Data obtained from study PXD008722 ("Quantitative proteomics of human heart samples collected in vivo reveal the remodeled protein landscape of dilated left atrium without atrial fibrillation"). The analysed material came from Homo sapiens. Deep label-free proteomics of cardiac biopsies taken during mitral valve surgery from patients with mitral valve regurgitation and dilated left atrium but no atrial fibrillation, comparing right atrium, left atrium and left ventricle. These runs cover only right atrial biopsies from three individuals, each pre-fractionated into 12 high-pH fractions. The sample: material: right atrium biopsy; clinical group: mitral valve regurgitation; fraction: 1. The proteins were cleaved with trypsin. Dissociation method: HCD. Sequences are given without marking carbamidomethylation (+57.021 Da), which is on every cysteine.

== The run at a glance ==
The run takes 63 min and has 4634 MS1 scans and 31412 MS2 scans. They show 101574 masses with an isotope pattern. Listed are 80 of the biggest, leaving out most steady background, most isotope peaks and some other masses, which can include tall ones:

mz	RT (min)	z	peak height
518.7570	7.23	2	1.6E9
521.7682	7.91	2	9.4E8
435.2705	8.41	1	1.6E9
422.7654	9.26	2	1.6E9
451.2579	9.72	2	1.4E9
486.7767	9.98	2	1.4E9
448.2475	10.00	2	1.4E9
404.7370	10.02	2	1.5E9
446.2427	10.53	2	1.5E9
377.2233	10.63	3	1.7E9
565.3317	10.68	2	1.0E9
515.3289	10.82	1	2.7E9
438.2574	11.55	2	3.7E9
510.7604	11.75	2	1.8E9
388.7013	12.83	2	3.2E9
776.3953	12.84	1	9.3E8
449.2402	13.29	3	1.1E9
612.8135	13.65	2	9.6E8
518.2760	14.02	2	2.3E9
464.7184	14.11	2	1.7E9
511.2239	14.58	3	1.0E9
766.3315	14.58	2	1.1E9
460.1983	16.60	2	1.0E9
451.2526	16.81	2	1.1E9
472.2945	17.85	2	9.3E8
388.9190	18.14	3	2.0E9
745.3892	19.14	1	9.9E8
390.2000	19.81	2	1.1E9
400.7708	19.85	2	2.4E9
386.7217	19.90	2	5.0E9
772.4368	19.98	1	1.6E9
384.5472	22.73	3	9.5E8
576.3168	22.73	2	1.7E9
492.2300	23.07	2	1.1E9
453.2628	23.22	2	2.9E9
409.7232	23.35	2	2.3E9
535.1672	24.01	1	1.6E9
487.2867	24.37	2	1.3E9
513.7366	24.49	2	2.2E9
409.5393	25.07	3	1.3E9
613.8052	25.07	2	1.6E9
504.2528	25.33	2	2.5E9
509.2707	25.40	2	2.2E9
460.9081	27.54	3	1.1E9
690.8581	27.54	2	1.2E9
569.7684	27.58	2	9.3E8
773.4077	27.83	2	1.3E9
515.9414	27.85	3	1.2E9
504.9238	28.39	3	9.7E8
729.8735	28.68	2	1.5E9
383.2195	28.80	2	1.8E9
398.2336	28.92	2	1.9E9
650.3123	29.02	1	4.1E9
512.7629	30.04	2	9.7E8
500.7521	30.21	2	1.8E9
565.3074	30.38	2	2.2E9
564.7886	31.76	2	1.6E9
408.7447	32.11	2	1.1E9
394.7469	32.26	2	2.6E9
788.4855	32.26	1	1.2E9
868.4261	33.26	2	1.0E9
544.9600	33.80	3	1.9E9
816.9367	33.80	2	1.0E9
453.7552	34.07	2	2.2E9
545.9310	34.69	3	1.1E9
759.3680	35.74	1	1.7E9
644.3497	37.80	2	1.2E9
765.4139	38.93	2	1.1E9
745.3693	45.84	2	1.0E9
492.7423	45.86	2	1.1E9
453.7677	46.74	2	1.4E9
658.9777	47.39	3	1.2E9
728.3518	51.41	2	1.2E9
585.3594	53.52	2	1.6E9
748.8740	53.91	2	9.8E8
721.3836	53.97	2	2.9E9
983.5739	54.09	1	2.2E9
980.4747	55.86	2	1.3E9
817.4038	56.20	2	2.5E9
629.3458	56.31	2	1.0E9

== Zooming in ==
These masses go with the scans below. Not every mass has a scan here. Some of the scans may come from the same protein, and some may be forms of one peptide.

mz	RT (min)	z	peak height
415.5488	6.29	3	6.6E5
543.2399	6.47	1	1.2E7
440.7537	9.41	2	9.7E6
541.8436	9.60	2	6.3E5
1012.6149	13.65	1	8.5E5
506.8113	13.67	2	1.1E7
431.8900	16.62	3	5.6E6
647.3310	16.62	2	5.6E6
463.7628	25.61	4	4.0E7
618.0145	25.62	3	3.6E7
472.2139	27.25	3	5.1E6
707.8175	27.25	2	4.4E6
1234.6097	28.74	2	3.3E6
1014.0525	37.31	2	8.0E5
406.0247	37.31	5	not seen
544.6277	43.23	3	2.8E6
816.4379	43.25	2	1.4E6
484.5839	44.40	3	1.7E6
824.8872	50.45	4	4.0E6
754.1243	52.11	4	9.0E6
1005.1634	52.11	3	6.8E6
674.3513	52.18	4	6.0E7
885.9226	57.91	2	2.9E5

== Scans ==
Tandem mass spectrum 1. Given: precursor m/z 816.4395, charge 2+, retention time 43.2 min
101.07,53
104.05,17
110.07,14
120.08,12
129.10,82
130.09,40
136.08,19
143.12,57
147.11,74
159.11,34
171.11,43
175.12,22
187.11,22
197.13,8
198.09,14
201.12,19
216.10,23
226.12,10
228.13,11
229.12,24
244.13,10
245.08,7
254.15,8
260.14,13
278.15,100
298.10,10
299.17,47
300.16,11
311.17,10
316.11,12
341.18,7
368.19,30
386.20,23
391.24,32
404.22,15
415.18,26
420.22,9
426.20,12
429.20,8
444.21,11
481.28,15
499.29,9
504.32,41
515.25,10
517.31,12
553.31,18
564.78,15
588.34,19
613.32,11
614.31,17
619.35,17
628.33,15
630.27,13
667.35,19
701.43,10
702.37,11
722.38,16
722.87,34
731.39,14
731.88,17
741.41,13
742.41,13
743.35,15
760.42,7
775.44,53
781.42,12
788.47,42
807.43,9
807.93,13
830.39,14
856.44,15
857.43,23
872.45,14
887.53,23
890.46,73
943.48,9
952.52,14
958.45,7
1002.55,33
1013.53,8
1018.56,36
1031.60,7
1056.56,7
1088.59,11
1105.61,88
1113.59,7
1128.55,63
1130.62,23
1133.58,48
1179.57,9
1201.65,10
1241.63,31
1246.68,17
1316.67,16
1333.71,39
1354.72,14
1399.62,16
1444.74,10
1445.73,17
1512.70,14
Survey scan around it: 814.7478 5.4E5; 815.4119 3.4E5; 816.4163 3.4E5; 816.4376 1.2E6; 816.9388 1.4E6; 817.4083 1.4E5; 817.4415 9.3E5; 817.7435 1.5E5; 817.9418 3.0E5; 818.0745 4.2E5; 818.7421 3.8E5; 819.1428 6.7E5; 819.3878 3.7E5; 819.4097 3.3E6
Suggested sequence: AVQSLDKN(+0.98)GVDLLMK
How sure: high, 99%
From: Actin-related protein 2/3 complex subunit 5 (ARPC5, O15511)
Ion assignments: 101.07 [imm. Q], 104.05 [imm. M], 129.10 [y1-H2O], 130.09 [y1-NH3], 143.12 [a2], 147.11 [y1], 171.11 [b2], 198.09 [internal QS-H2O], 201.12 [internal SL], 216.10 [internal QS], 228.13 [internal VQ], 229.12 [internal LD], 244.13 [internal DK], 260.14 [y2-H2O], 278.15 [y2], 299.17 [b3], 368.19 [b4-H2O], 386.20 [b4], 391.24 [y3], 444.21 [internal QSLD], 481.28 [b5-H2O], 499.29 [b5], 504.32 [y4], 564.78 [b11++], 614.31 [b6], 619.35 [y5], 667.35 [y12++], 722.38 [y13-H2O++], 722.87 [y13-NH3++], 731.39 [y13++], 731.88 [y13++ isotope], 742.41 [b7], 775.44 [y7], 807.43 [precursor-H2O++], 807.93 [precursor-NH3++], 857.43 [b8], 872.45 [y8-H2O], 890.46 [y8], 1013.53 [b10], 1018.56 [y9], 1128.55 [b11], 1133.58 [y10], 1241.63 [b12], 1246.68 [y11], 1316.67 [y12-NH3], 1333.71 [y12], 1354.72 [b13], 1444.74 [y13-NH3]

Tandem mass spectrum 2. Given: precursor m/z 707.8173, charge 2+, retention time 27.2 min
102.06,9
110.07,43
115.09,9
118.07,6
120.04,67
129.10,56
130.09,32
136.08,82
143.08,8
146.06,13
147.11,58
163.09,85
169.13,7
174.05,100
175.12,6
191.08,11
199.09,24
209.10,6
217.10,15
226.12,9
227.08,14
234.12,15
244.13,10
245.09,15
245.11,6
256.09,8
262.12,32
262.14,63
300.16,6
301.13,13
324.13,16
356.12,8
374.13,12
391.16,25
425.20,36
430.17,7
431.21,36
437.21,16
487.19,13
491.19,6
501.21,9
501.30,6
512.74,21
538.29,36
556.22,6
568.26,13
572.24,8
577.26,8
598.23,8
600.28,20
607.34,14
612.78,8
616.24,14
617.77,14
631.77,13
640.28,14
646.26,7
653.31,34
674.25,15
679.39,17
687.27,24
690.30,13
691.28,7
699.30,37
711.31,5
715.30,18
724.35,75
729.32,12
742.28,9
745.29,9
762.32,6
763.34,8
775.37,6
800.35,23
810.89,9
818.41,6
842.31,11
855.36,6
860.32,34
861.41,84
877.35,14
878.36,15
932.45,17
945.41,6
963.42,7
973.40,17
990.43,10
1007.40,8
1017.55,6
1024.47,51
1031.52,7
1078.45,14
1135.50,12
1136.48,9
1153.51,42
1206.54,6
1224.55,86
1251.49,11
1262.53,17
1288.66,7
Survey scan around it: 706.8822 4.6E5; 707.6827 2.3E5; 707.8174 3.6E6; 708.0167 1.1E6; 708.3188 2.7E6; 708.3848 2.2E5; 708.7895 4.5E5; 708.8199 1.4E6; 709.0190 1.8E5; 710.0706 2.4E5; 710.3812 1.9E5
Suggested sequence: W(+3.99)AEYHADIYDK
How sure: fairly high, 90%
From: 14 kDa phosphohistidine phosphatase (PHPT1, Q9NRX4)
Ion assignments: 102.06 [imm. E], 110.07 [imm. H], 129.10 [y1-H2O], 130.09 [y1-NH3], 136.08 [imm. Y], 147.11 [y1], 163.09 [a1], 209.10 [internal HA], 234.12 [a2], 244.13 [y2-H2O], 245.11 [y2-NH3], 262.12 [b2], 262.14 [y2], 300.16 [internal ADI], 301.13 [internal YH], 324.13 [internal HAD], 391.16 [b3], 425.20 [y3], 430.17 [b7-H2O++], 431.21 [y7++], 437.21 [internal HADI], 487.19 [internal YHAD], 501.21 [internal AEYH], 512.74 [y8++], 538.29 [y4], 577.26 [y9++], 612.78 [y10++], 653.31 [y5], 691.28 [b5], 699.30 [precursor-NH3++], 724.35 [y6], 762.32 [b6], 861.41 [y7], 877.35 [b7], 990.43 [b8], 1024.47 [y8], 1206.54 [y10-H2O], 1224.55 [y10]

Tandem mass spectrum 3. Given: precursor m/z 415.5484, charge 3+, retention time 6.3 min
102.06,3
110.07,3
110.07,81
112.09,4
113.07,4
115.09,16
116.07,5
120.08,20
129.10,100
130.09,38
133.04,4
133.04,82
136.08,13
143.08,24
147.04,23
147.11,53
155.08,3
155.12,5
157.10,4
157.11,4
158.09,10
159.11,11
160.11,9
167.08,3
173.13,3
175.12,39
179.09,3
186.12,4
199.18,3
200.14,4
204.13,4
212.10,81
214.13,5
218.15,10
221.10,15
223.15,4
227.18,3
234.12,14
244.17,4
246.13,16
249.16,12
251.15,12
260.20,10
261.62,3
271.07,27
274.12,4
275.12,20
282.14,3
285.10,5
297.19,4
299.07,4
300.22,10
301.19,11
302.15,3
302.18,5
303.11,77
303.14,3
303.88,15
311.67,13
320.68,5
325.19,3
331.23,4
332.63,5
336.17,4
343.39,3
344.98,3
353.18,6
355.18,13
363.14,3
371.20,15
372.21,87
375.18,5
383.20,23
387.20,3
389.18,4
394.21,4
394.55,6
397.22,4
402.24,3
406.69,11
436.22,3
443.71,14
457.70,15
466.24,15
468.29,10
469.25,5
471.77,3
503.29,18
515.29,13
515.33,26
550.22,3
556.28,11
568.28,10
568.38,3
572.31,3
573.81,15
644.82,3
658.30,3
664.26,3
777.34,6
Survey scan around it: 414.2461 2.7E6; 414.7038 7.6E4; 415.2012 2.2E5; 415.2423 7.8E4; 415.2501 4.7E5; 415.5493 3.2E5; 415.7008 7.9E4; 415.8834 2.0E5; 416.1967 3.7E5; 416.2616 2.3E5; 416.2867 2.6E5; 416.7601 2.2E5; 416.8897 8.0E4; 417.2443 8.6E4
Suggested sequence: M(+15.99)HQHNIHLAK
How sure: high, 99%
From: Nicotinamide/nicotinic acid mononucleotide adenylyltransferase 3 (NMNAT3, Q96T66)
Ion assignments: 110.07 [imm. H], 129.10 [y1-H2O], 130.09 [y1-NH3], 147.11 [y1], 200.14 [y2-H2O], 218.15 [y2], 221.10 [b2-CH4SO], 285.10 [b2], 331.23 [y3], 332.63 [b5++], 389.18 [b6++], 394.21 [precursor-CH4SO+++], 394.55 [precursor-CH4SO+++ isotope], 457.70 [b7++], 468.29 [y4], 550.22 [b4], 664.26 [b5], 777.34 [b6]

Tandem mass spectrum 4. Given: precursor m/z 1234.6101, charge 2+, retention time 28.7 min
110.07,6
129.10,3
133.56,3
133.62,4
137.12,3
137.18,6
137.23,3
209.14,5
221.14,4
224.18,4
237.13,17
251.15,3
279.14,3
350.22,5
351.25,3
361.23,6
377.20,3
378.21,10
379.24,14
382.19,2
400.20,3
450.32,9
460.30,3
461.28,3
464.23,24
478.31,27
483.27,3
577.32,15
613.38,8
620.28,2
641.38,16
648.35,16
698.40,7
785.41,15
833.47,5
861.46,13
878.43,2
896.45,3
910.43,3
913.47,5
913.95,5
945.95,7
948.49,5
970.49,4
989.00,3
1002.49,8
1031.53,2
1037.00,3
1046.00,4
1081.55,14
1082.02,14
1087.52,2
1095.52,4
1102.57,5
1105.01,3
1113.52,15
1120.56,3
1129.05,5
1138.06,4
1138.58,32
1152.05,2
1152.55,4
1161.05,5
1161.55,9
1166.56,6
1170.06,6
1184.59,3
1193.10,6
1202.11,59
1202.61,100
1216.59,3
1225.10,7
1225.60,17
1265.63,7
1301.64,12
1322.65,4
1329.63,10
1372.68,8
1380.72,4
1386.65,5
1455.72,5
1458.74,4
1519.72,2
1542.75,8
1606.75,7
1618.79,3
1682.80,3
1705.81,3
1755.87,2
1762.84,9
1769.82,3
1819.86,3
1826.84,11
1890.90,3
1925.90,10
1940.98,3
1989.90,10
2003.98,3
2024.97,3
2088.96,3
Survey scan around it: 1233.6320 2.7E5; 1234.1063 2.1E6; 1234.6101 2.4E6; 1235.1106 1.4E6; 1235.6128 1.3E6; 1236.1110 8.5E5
Suggested sequence: KIHVYGYSM(+15.99)AYGPAQHAISTEK with an M+1 precursor
How sure: high, 99%
From: 14 kDa phosphohistidine phosphatase (PHPT1, Q9NRX4)
Ion assignments: 110.07 [imm. H], 129.10 [y1-H2O], 209.14 [internal HV-CO], 224.18 [b2-H2O], 237.13 [internal HV], 251.15 [internal IH], 350.22 [internal IHV], 351.25 [a3], 361.23 [b3-H2O], 377.20 [y3], 379.24 [b3], 400.20 [internal HVY], 450.32 [a4], 460.30 [b4-H2O], 461.28 [b4-NH3], 464.23 [y4], 478.31 [b4], 577.32 [y5], 613.38 [a5], 641.38 [b5], 648.35 [y6], 698.40 [b6], 785.41 [y7], 833.47 [a7], 861.46 [b7], 896.45 [y8-NH3], 910.43 [b16++], 913.47 [y8], 945.95 [b17++], 948.49 [b8], 1002.49 [b18++], 1031.53 [b9-CH4SO], 1037.00 [b19-H2O++], 1046.00 [b19++], 1087.52 [b20-H2O++], 1095.52 [b9], 1102.57 [b10-CH4SO], 1105.01 [y20-NH3++], 1113.52 [y20++], 1120.56 [y11-H2O], 1138.06 [y21-CH4SO++], 1138.58 [y11], 1152.05 [b21-H2O++], 1152.55 [b21-NH3++], 1161.05 [b21++], 1161.55 [y21-NH3++], 1166.56 [b10], 1170.06 [y21++], 1202.11 [precursor-CH4SO++], 1202.61 [precursor-CH4SO++ isotope], 1225.10 [precursor-H2O++], 1225.60 [precursor-NH3++], 1265.63 [b11-CH4SO], 1301.64 [y12], 1322.65 [b12-CH4SO], 1329.63 [b11], 1372.68 [y13], 1386.65 [b12], 1455.72 [y14-CH4SO], 1519.72 [y14], 1542.75 [y15-CH4SO], 1606.75 [y15], 1618.79 [b15-CH4SO], 1682.80 [b15], 1705.81 [y16-CH4SO], 1755.87 [b16-CH4SO], 1762.84 [y17-CH4SO], 1769.82 [y16], 1819.86 [b16], 1826.84 [y17], 1890.90 [b17], 1925.90 [y18-CH4SO], 1989.90 [y18], 2003.98 [b18], 2024.97 [y19-CH4SO], 2088.96 [y19]

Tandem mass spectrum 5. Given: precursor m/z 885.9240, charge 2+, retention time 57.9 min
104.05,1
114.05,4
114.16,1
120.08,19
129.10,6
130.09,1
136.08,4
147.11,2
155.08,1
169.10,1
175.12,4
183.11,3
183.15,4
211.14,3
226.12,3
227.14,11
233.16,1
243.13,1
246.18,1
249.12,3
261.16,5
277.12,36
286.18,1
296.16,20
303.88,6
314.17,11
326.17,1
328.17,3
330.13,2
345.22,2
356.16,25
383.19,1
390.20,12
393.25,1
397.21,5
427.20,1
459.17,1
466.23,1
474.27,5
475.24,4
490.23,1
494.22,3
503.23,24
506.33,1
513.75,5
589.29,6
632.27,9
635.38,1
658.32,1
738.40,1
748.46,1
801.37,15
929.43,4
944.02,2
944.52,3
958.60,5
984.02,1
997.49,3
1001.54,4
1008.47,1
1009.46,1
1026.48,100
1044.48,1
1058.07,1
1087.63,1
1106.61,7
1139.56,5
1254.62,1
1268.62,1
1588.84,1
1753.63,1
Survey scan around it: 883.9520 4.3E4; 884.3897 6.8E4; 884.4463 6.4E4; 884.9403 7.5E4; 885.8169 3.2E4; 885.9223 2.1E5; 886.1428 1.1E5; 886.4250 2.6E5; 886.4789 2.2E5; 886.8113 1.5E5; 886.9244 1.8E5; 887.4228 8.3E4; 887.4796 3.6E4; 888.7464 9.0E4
Suggested sequence: not identified

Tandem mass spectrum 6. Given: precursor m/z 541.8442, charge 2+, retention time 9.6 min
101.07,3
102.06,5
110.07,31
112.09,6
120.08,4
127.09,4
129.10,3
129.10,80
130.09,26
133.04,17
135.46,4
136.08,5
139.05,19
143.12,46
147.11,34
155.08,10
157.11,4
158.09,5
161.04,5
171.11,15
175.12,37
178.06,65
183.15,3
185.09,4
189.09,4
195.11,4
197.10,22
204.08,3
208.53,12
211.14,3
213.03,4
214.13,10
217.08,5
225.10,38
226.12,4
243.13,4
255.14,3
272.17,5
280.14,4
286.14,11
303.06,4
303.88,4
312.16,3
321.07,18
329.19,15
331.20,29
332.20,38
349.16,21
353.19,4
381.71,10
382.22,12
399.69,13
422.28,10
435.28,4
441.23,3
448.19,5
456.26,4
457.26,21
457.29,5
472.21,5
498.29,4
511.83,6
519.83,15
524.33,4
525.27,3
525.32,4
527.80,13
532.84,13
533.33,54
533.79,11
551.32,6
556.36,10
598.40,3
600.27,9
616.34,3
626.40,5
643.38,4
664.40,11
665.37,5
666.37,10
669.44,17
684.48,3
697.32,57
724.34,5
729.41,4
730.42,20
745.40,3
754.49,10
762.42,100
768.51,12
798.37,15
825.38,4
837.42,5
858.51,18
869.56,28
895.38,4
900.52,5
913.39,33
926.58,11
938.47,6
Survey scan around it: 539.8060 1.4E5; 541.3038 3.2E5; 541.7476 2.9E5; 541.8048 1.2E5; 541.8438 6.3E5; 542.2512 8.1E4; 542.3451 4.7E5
Suggested sequence: GRTVIVKGPR
How sure: high, 99%
From: Large ribosomal subunit protein uL6 (RPL9, P32969)
Ion assignments: 112.09 [imm. R-NH3], 157.11 [y1-H2O], 158.09 [y1-NH3], 175.12 [y1], 197.10 [b2-NH3], 214.13 [b2], 255.14 [y2-NH3], 272.17 [y2], 312.16 [y3-NH3], 329.19 [y3], 435.28 [y8++], 457.29 [y4], 532.84 [precursor-H2O++], 533.33 [precursor-NH3++], 556.36 [y5], 598.40 [a6], 626.40 [b6], 669.44 [y6], 754.49 [b7], 768.51 [y7], 869.56 [y8]
Likely co-fragmented peptide: GIDTPQCHR (2+), giving 171.11 [b2], 286.14 [b3], 472.21 [y3], 600.27 [y4], 697.32 [y5], 798.37 [y6], 913.39 [y7]

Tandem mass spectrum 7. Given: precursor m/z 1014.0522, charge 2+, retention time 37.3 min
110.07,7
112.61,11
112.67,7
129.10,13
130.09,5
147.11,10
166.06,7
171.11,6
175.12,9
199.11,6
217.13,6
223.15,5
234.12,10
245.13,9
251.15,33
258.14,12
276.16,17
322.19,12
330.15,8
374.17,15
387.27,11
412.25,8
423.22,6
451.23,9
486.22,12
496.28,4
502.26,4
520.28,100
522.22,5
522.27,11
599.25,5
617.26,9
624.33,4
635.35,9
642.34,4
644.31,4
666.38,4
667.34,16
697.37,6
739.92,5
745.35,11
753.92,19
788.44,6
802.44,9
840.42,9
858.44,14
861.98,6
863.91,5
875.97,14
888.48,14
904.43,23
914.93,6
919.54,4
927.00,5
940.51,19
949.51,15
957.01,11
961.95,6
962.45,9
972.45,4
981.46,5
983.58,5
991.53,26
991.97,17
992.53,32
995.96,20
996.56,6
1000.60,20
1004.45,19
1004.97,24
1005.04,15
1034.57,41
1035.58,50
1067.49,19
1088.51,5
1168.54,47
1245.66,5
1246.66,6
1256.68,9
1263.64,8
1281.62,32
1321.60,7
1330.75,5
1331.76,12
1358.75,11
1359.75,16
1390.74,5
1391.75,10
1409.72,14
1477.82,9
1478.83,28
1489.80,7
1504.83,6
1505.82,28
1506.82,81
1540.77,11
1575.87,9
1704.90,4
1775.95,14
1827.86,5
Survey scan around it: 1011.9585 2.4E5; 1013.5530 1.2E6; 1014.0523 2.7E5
Suggested sequence: LHAEAIKRDPN(+0.98)LFPFEK with an M+1 precursor
How sure: fairly high, 90%
From: Large ribosomal subunit protein mL40 (MRPL40, Q9NQ50)
Ion assignments: 110.07 [imm. H], 129.10 [y1-H2O], 130.09 [y1-NH3], 147.11 [y1], 217.13 [internal FP-CO], 223.15 [a2], 245.13 [internal FP], 251.15 [b2], 258.14 [y2-H2O], 276.16 [y2], 322.19 [b3], 374.17 [internal PFE], 423.22 [y3], 451.23 [b4], 502.26 [y4-H2O], 520.28 [y4], 522.27 [b5], 635.35 [b6], 667.34 [y5], 753.92 [b13++], 788.44 [y13++], 802.44 [b14++], 875.97 [b15++], 888.48 [y15++], 919.54 [b8], 940.51 [b16++], 957.01 [y16++], 992.53 [y8], 1005.04 [precursor-NH3++], 1034.57 [b9], 1035.58 [b9 isotope], 1245.66 [y10-H2O], 1246.66 [b11], 1263.64 [y10], 1331.76 [a12], 1359.75 [b12], 1391.75 [y11], 1478.83 [a13], 1489.80 [b13-NH3], 1504.83 [y12], 1505.82 [y12 isotope], 1506.82 [b13], 1575.87 [y13], 1704.90 [y14], 1775.95 [y15]

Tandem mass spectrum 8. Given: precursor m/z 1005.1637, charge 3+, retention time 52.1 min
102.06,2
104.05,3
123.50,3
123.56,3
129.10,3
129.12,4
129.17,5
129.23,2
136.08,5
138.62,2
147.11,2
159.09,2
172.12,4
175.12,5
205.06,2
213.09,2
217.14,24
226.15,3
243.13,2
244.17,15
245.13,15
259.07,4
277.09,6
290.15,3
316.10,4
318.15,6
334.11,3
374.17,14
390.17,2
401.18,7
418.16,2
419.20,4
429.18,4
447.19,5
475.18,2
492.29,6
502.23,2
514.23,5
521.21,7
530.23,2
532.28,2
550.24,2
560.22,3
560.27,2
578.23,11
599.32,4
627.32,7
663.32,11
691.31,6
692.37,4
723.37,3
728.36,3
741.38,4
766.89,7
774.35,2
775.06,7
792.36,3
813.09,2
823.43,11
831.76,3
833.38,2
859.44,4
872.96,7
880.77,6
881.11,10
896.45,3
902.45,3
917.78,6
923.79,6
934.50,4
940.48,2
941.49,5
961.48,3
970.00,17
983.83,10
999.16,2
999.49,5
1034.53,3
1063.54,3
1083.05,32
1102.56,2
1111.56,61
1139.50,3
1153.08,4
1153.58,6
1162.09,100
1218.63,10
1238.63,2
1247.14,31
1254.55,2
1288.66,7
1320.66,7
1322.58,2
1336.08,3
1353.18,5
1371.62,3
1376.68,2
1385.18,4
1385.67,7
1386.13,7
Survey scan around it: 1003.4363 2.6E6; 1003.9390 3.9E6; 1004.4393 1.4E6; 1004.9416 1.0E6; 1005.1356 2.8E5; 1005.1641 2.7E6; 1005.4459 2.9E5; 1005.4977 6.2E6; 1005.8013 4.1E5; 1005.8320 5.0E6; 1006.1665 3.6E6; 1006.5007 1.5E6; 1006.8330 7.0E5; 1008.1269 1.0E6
Suggested sequence: MLEM(+15.99)GITGPEGHVLSRPEELEAEAVFR
How sure: high, 99%
From: Dihydropyrimidinase-related protein 3 (DPYSL3, Q14195)
Ion assignments: 102.06 [imm. E], 104.05 [imm. M], 175.12 [y1], 205.06 [internal M(+15.99)G], 217.14 [a2], 243.13 [internal LE], 245.13 [b2], 259.07 [internal EM(+15.99)-H2O], 277.09 [internal EM(+15.99)], 316.10 [internal EM(+15.99)G-H2O], 318.15 [internal M(+15.99)GI], 334.11 [internal EM(+15.99)G], 374.17 [b3], 390.17 [internal LEM(+15.99)], 419.20 [internal M(+15.99)GIT], 447.19 [internal LEM(+15.99)G], 492.29 [y4], 514.23 [b5-CH4SO], 521.21 [b4], 532.28 [y9++], 550.24 [a5], 560.22 [b5-H2O], 578.23 [b5], 627.32 [b6-CH4SO], 663.32 [a6], 691.31 [b6], 692.37 [y6], 723.37 [y12++], 728.36 [b7-CH4SO], 766.89 [y13++], 774.35 [b7-H2O], 792.36 [b7], 823.43 [y14++], 872.96 [y15++], 880.77 [y24+++], 881.11 [y24+++ isotope], 902.45 [b17-H2O++], 923.79 [y25+++], 934.50 [y8], 941.49 [y16++], 961.48 [y17-NH3++], 970.00 [y17++], 983.83 [precursor-CH4SO+++], 999.16 [precursor-H2O+++], 999.49 [precursor-NH3+++], 1034.53 [y18++], 1063.54 [y9], 1083.05 [y19++], 1102.56 [y20-H2O++], 1111.56 [y20++], 1153.08 [y21-H2O++], 1153.58 [y21-NH3++], 1162.09 [y21++], 1218.63 [y22++], 1238.63 [y23-NH3++], 1247.14 [y23++], 1288.66 [y24-CH4SO++], 1320.66 [y24++], 1353.18 [y25-CH4SO++], 1385.18 [y25++]

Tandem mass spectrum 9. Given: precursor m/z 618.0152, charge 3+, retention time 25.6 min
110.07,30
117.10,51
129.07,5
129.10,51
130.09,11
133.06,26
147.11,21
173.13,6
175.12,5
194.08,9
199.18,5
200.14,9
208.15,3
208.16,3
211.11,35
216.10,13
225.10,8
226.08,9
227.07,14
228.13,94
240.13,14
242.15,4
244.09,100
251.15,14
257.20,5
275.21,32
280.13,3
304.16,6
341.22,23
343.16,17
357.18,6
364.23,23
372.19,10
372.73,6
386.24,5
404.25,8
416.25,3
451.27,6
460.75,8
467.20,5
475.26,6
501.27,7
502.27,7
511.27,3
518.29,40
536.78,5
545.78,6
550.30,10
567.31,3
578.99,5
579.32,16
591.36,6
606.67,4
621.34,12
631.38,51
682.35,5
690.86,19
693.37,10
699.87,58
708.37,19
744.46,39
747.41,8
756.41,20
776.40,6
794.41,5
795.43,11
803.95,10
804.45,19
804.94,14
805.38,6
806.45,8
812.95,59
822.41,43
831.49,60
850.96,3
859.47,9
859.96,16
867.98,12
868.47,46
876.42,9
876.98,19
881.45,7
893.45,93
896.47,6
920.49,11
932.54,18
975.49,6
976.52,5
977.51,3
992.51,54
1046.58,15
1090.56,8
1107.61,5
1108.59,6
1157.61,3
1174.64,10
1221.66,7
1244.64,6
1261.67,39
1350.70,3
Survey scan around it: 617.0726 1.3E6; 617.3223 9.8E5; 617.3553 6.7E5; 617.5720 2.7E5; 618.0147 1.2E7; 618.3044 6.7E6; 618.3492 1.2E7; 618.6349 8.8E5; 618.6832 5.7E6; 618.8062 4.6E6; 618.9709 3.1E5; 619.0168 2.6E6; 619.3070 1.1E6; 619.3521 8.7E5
Suggested sequence: VQLLHSQNTSLINT(+27.99)KK
How sure: fairly high, 90%
From: Myosin-13 (MYH13, Q9UKX3)
Ion assignments: 110.07 [imm. H], 129.10 [y1-H2O], 130.09 [y1-NH3], 147.11 [y1], 200.14 [a2], 211.11 [b2-NH3], 216.10 [internal SQ], 225.10 [internal HS], 226.08 [internal NT(+27.99)-H2O], 228.13 [b2], 242.15 [internal QL], 244.09 [internal NT(+27.99)], 251.15 [internal LH], 257.20 [y2-H2O], 275.21 [y2], 341.22 [b3], 357.18 [internal INT(+27.99)], 364.23 [internal LLH], 372.19 [internal NT(+27.99)K], 372.73 [y6++], 386.24 [y3-H2O], 404.25 [y3], 416.25 [y7++], 451.27 [internal LLHS], 460.75 [b8++], 467.20 [internal HSQN], 501.27 [y4-NH3], 502.27 [b9-H2O++], 511.27 [b9++], 518.29 [y4], 545.78 [b10-H2O++], 591.36 [b5], 631.38 [y5], 690.86 [y12-H2O++], 699.87 [y12++], 744.46 [y6], 747.41 [y13-H2O++], 756.41 [y13++], 803.95 [y14-H2O++], 804.45 [y14-H2O++ isotope], 806.45 [b7], 812.95 [y14++], 831.49 [y7], 867.98 [y15-H2O++], 868.47 [y15-NH3++], 876.98 [y15++], 920.49 [b8], 932.54 [y8], 1046.58 [y9], 1090.56 [b10-H2O], 1157.61 [y10-NH3], 1174.64 [y10], 1221.66 [b11], 1244.64 [y11-NH3], 1261.67 [y11]

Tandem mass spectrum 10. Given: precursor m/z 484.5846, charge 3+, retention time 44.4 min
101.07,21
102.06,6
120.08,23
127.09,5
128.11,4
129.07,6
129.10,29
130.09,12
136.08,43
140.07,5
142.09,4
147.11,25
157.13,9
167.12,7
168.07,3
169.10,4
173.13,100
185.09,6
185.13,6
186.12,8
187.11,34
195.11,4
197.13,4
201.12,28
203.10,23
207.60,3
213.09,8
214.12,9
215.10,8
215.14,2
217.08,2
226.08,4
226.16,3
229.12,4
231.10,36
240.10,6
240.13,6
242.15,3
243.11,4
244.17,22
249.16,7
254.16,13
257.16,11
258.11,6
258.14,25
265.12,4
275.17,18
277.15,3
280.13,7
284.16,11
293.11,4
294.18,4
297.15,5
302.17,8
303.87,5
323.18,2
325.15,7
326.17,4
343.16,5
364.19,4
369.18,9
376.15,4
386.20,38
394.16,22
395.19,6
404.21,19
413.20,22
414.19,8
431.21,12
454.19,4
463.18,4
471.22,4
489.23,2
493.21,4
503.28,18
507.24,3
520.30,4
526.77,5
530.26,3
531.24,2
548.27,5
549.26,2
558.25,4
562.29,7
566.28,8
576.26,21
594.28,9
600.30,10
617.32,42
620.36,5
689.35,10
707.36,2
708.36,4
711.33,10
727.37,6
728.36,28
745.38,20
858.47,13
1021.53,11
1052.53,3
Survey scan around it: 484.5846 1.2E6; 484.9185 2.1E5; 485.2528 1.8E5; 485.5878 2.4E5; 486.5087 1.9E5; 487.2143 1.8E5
Suggested sequence: SLTEYLQNVEQK
How sure: high, 99%
From: Kinesin-1 heavy chain (KIF5B, P33176)
Ion assignments: 101.07 [imm. Q], 102.06 [imm. E], 129.10 [y1-H2O], 130.09 [y1-NH3], 136.08 [imm. Y], 147.11 [y1], 173.13 [a2], 186.12 [internal NV-CO], 197.13 [internal LT-H2O], 201.12 [b2], 203.10 [internal TE-CO], 213.09 [internal TE-H2O], 214.12 [internal NV], 215.14 [internal LT], 229.12 [internal VE], 231.10 [internal TE], 240.10 [internal EQ-H2O], 242.15 [internal LQ], 243.11 [internal QN], 249.16 [internal YL-CO], 257.16 [y2-H2O], 258.11 [internal EQ], 258.14 [y2-NH3], 265.12 [internal EY-CO], 275.17 [y2], 277.15 [internal YL], 284.16 [b3-H2O], 293.11 [internal EY], 302.17 [b3], 325.15 [internal NVE-H2O], 343.16 [internal NVE], 364.19 [y6-H2O++], 376.15 [internal TEY-H2O], 386.20 [y3-H2O], 394.16 [internal TEY], 404.21 [y3], 413.20 [b4-H2O], 431.21 [b4], 471.22 [internal QNVE], 503.28 [y4], 507.24 [internal LTEY], 566.28 [a5], 576.26 [b5-H2O], 594.28 [b5], 600.30 [y5-NH3], 617.32 [y5], 689.35 [b6-H2O], 707.36 [b6], 727.37 [y6-H2O], 728.36 [y6-NH3], 745.38 [y6], 858.47 [y7], 1021.53 [y8]

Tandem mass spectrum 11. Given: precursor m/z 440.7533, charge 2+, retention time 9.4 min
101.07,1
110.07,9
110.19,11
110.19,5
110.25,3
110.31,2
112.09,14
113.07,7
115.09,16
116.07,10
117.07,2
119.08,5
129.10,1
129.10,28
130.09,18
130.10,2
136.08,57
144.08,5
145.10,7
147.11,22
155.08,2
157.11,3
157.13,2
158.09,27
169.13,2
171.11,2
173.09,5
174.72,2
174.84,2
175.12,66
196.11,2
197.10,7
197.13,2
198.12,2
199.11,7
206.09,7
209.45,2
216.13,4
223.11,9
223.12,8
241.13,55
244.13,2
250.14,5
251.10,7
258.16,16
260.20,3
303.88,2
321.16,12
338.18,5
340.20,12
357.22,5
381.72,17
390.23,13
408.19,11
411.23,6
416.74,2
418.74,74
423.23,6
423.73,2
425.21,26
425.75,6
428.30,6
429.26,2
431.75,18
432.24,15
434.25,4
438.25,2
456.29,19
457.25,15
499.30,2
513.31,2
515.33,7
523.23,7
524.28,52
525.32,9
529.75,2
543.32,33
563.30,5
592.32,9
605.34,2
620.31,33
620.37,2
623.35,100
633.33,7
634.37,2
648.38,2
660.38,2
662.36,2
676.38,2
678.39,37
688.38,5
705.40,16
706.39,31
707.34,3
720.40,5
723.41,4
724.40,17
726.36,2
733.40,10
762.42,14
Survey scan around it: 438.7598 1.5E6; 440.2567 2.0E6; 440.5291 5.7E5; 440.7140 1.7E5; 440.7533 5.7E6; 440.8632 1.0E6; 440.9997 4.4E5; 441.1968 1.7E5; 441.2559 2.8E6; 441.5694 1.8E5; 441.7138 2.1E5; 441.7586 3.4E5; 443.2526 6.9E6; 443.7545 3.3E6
Suggested sequence: TRVVSYR
How sure: high, 99%
From: Major vault protein (MVP, Q14764)
Ion assignments: 112.09 [imm. R-NH3], 136.08 [imm. Y], 157.11 [y1-H2O], 158.09 [y1-NH3], 175.12 [y1], 223.11 [internal SY-CO], 241.13 [b2-NH3], 251.10 [internal SY], 258.16 [b2], 321.16 [y2-NH3], 338.18 [y2], 340.20 [b3-NH3], 357.22 [b3], 381.72 [y6-NH3++], 390.23 [y6++], 408.19 [y3-NH3], 425.21 [y3], 428.30 [a4], 431.75 [precursor-H2O++], 432.24 [precursor-NH3++], 456.29 [b4], 515.33 [a5], 524.28 [y4], 543.32 [b5], 605.34 [y5-H2O], 623.35 [y5], 678.39 [a6], 688.38 [b6-H2O], 706.39 [b6], 762.42 [y6-NH3]

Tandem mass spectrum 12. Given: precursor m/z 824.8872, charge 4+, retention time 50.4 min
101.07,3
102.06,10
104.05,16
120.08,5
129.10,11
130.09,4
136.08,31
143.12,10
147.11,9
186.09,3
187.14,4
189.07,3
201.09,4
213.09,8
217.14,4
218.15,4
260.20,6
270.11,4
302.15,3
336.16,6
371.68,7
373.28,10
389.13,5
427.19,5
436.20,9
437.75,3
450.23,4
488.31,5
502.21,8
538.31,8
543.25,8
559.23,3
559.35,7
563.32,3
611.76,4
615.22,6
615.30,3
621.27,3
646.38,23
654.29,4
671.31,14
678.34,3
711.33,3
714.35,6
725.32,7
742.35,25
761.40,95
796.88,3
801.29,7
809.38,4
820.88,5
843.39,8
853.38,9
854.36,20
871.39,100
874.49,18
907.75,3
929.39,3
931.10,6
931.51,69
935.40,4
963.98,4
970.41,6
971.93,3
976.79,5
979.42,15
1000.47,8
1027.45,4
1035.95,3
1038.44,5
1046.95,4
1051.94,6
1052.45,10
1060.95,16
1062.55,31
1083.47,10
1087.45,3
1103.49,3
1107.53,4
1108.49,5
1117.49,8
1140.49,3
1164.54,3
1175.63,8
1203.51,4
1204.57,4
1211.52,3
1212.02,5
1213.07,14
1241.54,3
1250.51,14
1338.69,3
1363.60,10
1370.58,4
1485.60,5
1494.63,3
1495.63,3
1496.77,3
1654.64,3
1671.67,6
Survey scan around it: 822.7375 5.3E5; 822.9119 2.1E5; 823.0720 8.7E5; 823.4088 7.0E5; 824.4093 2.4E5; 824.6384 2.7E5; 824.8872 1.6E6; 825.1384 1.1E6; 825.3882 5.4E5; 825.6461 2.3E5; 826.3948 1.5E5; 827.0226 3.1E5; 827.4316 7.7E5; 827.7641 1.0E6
Suggested sequence: QREEQAEPDGTEVADKAGYLM(+15.99)GLNSAEMLK
How sure: fairly high, 85%
From: Myosin-13 (MYH13, Q9UKX3)
Ion assignments: 101.07 [a1], 102.06 [imm. E], 104.05 [imm. M], 129.10 [y1-H2O], 130.09 [y1-NH3], 136.08 [imm. Y], 147.11 [y1], 260.20 [y2], 270.11 [internal PDG], 336.16 [b5++], 371.68 [b6++], 427.19 [b7-H2O++], 436.20 [b7++], 543.25 [b4], 621.27 [b11++], 654.29 [b5-NH3], 671.31 [b5], 678.34 [y6], 714.35 [a6], 725.32 [b6-NH3], 742.35 [b6], 809.38 [y23+++], 843.39 [a7], 853.38 [b7-H2O], 854.36 [b7-NH3], 871.39 [b7], 963.98 [y18++], 1083.47 [b9], 1107.53 [y21++], 1140.49 [b10], 1204.57 [y23-H2O++], 1241.54 [b11], 1370.58 [b12]

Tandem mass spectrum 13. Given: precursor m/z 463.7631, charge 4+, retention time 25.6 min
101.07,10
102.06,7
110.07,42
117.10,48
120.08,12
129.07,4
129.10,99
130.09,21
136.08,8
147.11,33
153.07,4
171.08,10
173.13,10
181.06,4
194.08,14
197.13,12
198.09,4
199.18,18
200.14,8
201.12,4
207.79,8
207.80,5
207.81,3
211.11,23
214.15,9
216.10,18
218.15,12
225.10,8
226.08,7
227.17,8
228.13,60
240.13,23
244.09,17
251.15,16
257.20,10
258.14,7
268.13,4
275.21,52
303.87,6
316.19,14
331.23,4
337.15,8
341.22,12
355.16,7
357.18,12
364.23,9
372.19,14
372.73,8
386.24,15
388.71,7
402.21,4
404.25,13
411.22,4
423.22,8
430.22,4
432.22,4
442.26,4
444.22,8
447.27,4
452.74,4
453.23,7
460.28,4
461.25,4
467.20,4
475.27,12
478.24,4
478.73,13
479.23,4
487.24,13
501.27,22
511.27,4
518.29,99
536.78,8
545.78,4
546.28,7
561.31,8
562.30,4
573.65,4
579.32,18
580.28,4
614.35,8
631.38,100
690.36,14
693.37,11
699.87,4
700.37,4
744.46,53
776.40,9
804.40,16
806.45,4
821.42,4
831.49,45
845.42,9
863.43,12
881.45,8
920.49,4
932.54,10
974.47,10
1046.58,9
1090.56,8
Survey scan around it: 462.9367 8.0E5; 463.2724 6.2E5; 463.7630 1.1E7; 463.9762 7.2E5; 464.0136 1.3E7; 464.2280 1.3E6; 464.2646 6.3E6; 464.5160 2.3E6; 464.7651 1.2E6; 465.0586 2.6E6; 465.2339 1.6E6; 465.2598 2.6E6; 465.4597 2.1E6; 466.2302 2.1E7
Same neutral mass as scan 9, at another charge and at about the same time. The peaks in common include scan 9's y4, y5, y6, y6++, y7, y8, y9 and y12++.
Suggested sequence: VQLLHSQNTSLINT(+27.99)KK
How sure: fairly high, 90%
From: Myosin-13 (MYH13, Q9UKX3)
Ion assignments: 101.07 [imm. Q], 110.07 [imm. H], 129.10 [y1-H2O], 130.09 [y1-NH3], 147.11 [y1], 173.13 [internal SL-CO], 198.09 [internal SQ-H2O], 199.18 [internal LL-CO], 200.14 [a2], 201.12 [internal SL], 211.11 [b2-NH3], 216.10 [internal SQ], 225.10 [internal HS], 226.08 [internal NT(+27.99)-H2O], 227.17 [internal LL], 228.13 [b2], 240.13 [internal T(+27.99)K-H2O], 244.09 [internal NT(+27.99)], 251.15 [internal LH], 257.20 [y2-H2O], 258.14 [internal T(+27.99)K], 275.21 [y2], 316.19 [y5++], 341.22 [b3], 357.18 [internal INT(+27.99)], 364.23 [internal LLH], 372.19 [internal NT(+27.99)K], 372.73 [y6++], 386.24 [y3-H2O], 404.25 [y3], 467.20 [internal HSQN], 501.27 [y4-NH3], 511.27 [b9++], 518.29 [y4], 545.78 [b10-H2O++], 614.35 [y5-NH3], 631.38 [y5], 699.87 [y12++], 700.37 [y12++ isotope], 744.46 [y6], 806.45 [b7], 831.49 [y7], 920.49 [b8], 932.54 [y8], 1046.58 [y9], 1090.56 [b10-H2O]

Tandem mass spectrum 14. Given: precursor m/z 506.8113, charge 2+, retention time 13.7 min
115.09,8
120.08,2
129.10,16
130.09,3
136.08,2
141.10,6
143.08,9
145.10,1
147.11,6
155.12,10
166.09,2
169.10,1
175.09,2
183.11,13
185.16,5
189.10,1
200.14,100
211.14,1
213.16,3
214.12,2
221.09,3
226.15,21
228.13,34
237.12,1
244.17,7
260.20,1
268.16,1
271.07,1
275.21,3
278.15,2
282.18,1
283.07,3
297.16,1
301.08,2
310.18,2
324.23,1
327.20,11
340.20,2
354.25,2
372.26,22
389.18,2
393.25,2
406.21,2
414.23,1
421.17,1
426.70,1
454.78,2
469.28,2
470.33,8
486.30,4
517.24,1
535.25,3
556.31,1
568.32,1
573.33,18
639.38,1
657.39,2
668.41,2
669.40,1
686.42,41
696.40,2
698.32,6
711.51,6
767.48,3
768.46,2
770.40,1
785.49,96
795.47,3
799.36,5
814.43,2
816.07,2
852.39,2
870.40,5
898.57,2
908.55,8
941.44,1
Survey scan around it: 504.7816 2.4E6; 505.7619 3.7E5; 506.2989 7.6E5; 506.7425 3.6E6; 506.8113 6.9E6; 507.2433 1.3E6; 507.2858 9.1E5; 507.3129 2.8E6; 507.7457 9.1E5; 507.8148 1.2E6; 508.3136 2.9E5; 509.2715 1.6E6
Suggested sequence: NIVLSNPKK
How sure: high, 99%
From: Enoyl-CoA hydratase domain-containing protein 3, mitochondrial (ECHDC3, Q96DC8)
Ion assignments: 129.10 [y1-H2O], 130.09 [y1-NH3], 147.11 [y1], 185.16 [internal IV-CO], 200.14 [a2], 213.16 [internal IV], 226.15 [internal PK], 228.13 [b2], 275.21 [y2], 310.18 [b3-NH3], 327.20 [b3], 340.20 [internal NPK], 354.25 [y3-H2O], 372.26 [y3], 393.25 [y7++], 414.23 [internal VLSN], 469.28 [y4-NH3], 486.30 [y4], 556.31 [y5-NH3], 573.33 [y5], 668.41 [y6-H2O], 669.40 [y6-NH3], 686.42 [y6], 767.48 [y7-H2O], 768.46 [y7-NH3], 785.49 [y7], 898.57 [y8]
Likely co-fragmented peptide: AAATYEQMK (2+), giving 143.08 [b2], 214.12 [b3], 278.15 [y2], 406.21 [y3], 535.25 [y4], 698.32 [y5], 799.36 [y6], 870.40 [y7], 941.44 [y8]

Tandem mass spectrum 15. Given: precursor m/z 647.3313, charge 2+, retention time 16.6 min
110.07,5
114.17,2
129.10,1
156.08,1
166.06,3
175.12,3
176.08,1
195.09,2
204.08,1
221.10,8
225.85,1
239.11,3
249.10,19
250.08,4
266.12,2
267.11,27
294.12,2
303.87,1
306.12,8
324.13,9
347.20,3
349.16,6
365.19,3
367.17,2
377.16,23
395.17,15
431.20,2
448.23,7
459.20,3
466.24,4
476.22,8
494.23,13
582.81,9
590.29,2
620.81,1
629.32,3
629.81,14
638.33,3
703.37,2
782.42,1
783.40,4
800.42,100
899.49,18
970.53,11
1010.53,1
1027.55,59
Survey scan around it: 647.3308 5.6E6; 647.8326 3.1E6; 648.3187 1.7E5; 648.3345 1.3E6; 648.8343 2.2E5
Suggested sequence: EHGAVPLNEATR
How sure: high, 99%
From: UBX domain-containing protein 2B (UBXN2B, Q14CS0)
Ion assignments: 110.07 [imm. H], 175.12 [y1], 195.09 [internal HG], 239.11 [a2], 249.10 [b2-H2O], 266.12 [internal HGA], 267.11 [b2], 306.12 [b3-H2O], 324.13 [b3], 347.20 [y3], 365.19 [internal HGAV], 367.17 [a4], 377.16 [b4-H2O], 395.17 [b4], 466.24 [a5], 476.22 [b5-H2O], 494.23 [b5], 582.81 [y11++], 590.29 [y5], 638.33 [precursor-H2O++], 703.37 [y6], 782.42 [y7-H2O], 783.40 [y7-NH3], 800.42 [y7], 899.49 [y8], 970.53 [y9], 1010.53 [y10-NH3], 1027.55 [y10]

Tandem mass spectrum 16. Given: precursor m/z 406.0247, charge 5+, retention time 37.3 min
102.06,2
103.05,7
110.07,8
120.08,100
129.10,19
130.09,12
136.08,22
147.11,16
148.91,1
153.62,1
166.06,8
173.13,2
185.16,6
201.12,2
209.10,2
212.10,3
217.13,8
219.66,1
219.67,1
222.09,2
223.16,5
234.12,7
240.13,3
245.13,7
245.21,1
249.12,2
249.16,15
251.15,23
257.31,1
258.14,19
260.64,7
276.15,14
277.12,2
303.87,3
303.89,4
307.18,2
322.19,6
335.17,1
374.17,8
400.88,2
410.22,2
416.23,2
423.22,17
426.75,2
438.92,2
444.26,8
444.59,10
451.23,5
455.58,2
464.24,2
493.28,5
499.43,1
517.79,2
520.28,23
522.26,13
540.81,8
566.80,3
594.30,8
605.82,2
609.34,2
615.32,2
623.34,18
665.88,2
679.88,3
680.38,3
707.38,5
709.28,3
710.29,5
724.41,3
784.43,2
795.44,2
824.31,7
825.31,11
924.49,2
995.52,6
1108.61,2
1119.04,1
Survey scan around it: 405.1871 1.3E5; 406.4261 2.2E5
Suggested sequence: LHAEAIKRDPNLFPFEK with an M+1 precursor
How sure: high, 99%
From: Large ribosomal subunit protein mL40 (MRPL40, Q9NQ50)
Ion assignments: 102.06 [imm. E], 110.07 [imm. H], 120.08 [imm. F], 129.10 [y1-H2O], 130.09 [y1-NH3], 147.11 [y1], 209.10 [internal HA], 212.10 [internal PN], 217.13 [internal FP-CO], 223.16 [a2], 245.13 [internal FP], 249.12 [internal FE-CO], 251.15 [b2], 258.14 [y2-H2O], 260.64 [y4++], 276.15 [y2], 277.12 [internal FE], 322.19 [b3], 374.17 [internal PFE], 423.22 [y3], 451.23 [b4], 517.79 [b9++], 520.28 [y4], 522.26 [b5], 623.34 [b11++], 679.88 [b12++], 680.38 [b12++ isotope]

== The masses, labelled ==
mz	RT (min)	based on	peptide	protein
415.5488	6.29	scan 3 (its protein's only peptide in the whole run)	M(+15.99)HQHNIHLAK	NMNAT3 (rests on one peptide)
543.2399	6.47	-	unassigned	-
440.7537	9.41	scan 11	TRVVSYR	MVP
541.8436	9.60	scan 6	GRTVIVKGPR	RPL9
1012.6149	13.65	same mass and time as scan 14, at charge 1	NIVLSNPKK	ECHDC3
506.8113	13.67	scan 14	NIVLSNPKK	ECHDC3
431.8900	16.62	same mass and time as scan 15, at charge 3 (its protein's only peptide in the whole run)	EHGAVPLNEATR	UBXN2B (rests on one peptide)
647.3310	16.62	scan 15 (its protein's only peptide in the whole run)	EHGAVPLNEATR	UBXN2B (rests on one peptide)
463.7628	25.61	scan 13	VQLLHSQNTSLINT(+27.99)KK	MYH13
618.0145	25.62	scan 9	VQLLHSQNTSLINT(+27.99)KK	MYH13
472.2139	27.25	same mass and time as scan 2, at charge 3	W(+3.99)AEYHADIYDK	PHPT1
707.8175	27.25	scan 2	W(+3.99)AEYHADIYDK	PHPT1
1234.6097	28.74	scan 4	KIHVYGYSM(+15.99)AYGPAQHAISTEK with an M+1 precursor	PHPT1
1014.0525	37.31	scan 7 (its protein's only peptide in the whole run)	LHAEAIKRDPN(+0.98)LFPFEK with an M+1 precursor	MRPL40 (rests on one peptide)
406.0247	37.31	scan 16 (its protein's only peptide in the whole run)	LHAEAIKRDPNLFPFEK with an M+1 precursor	MRPL40 (rests on one peptide)
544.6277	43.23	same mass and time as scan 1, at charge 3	AVQSLDKN(+0.98)GVDLLMK	ARPC5
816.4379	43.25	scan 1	AVQSLDKN(+0.98)GVDLLMK	ARPC5
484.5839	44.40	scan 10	SLTEYLQNVEQK	KIF5B
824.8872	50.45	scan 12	QREEQAEPDGTEVADKAGYLM(+15.99)GLNSAEMLK	MYH13
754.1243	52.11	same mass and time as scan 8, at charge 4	MLEM(+15.99)GITGPEGHVLSRPEELEAEAVFR	DPYSL3
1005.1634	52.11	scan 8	MLEM(+15.99)GITGPEGHVLSRPEELEAEAVFR	DPYSL3
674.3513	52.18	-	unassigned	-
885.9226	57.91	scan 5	unassigned	-

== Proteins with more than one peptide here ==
- Scans 2 and 4: 2 peptides of 14 kDa phosphohistidine phosphatase (PHPT1, Q9NRX4). These scans cover residues 49-59 and 87-108 of its 125 residues.
- Scans 9, 12 and 13: 2 peptides of Myosin-13 (MYH13, Q9UKX3). These scans cover residues 370-399 and 1717-1732 of its 1938 residues.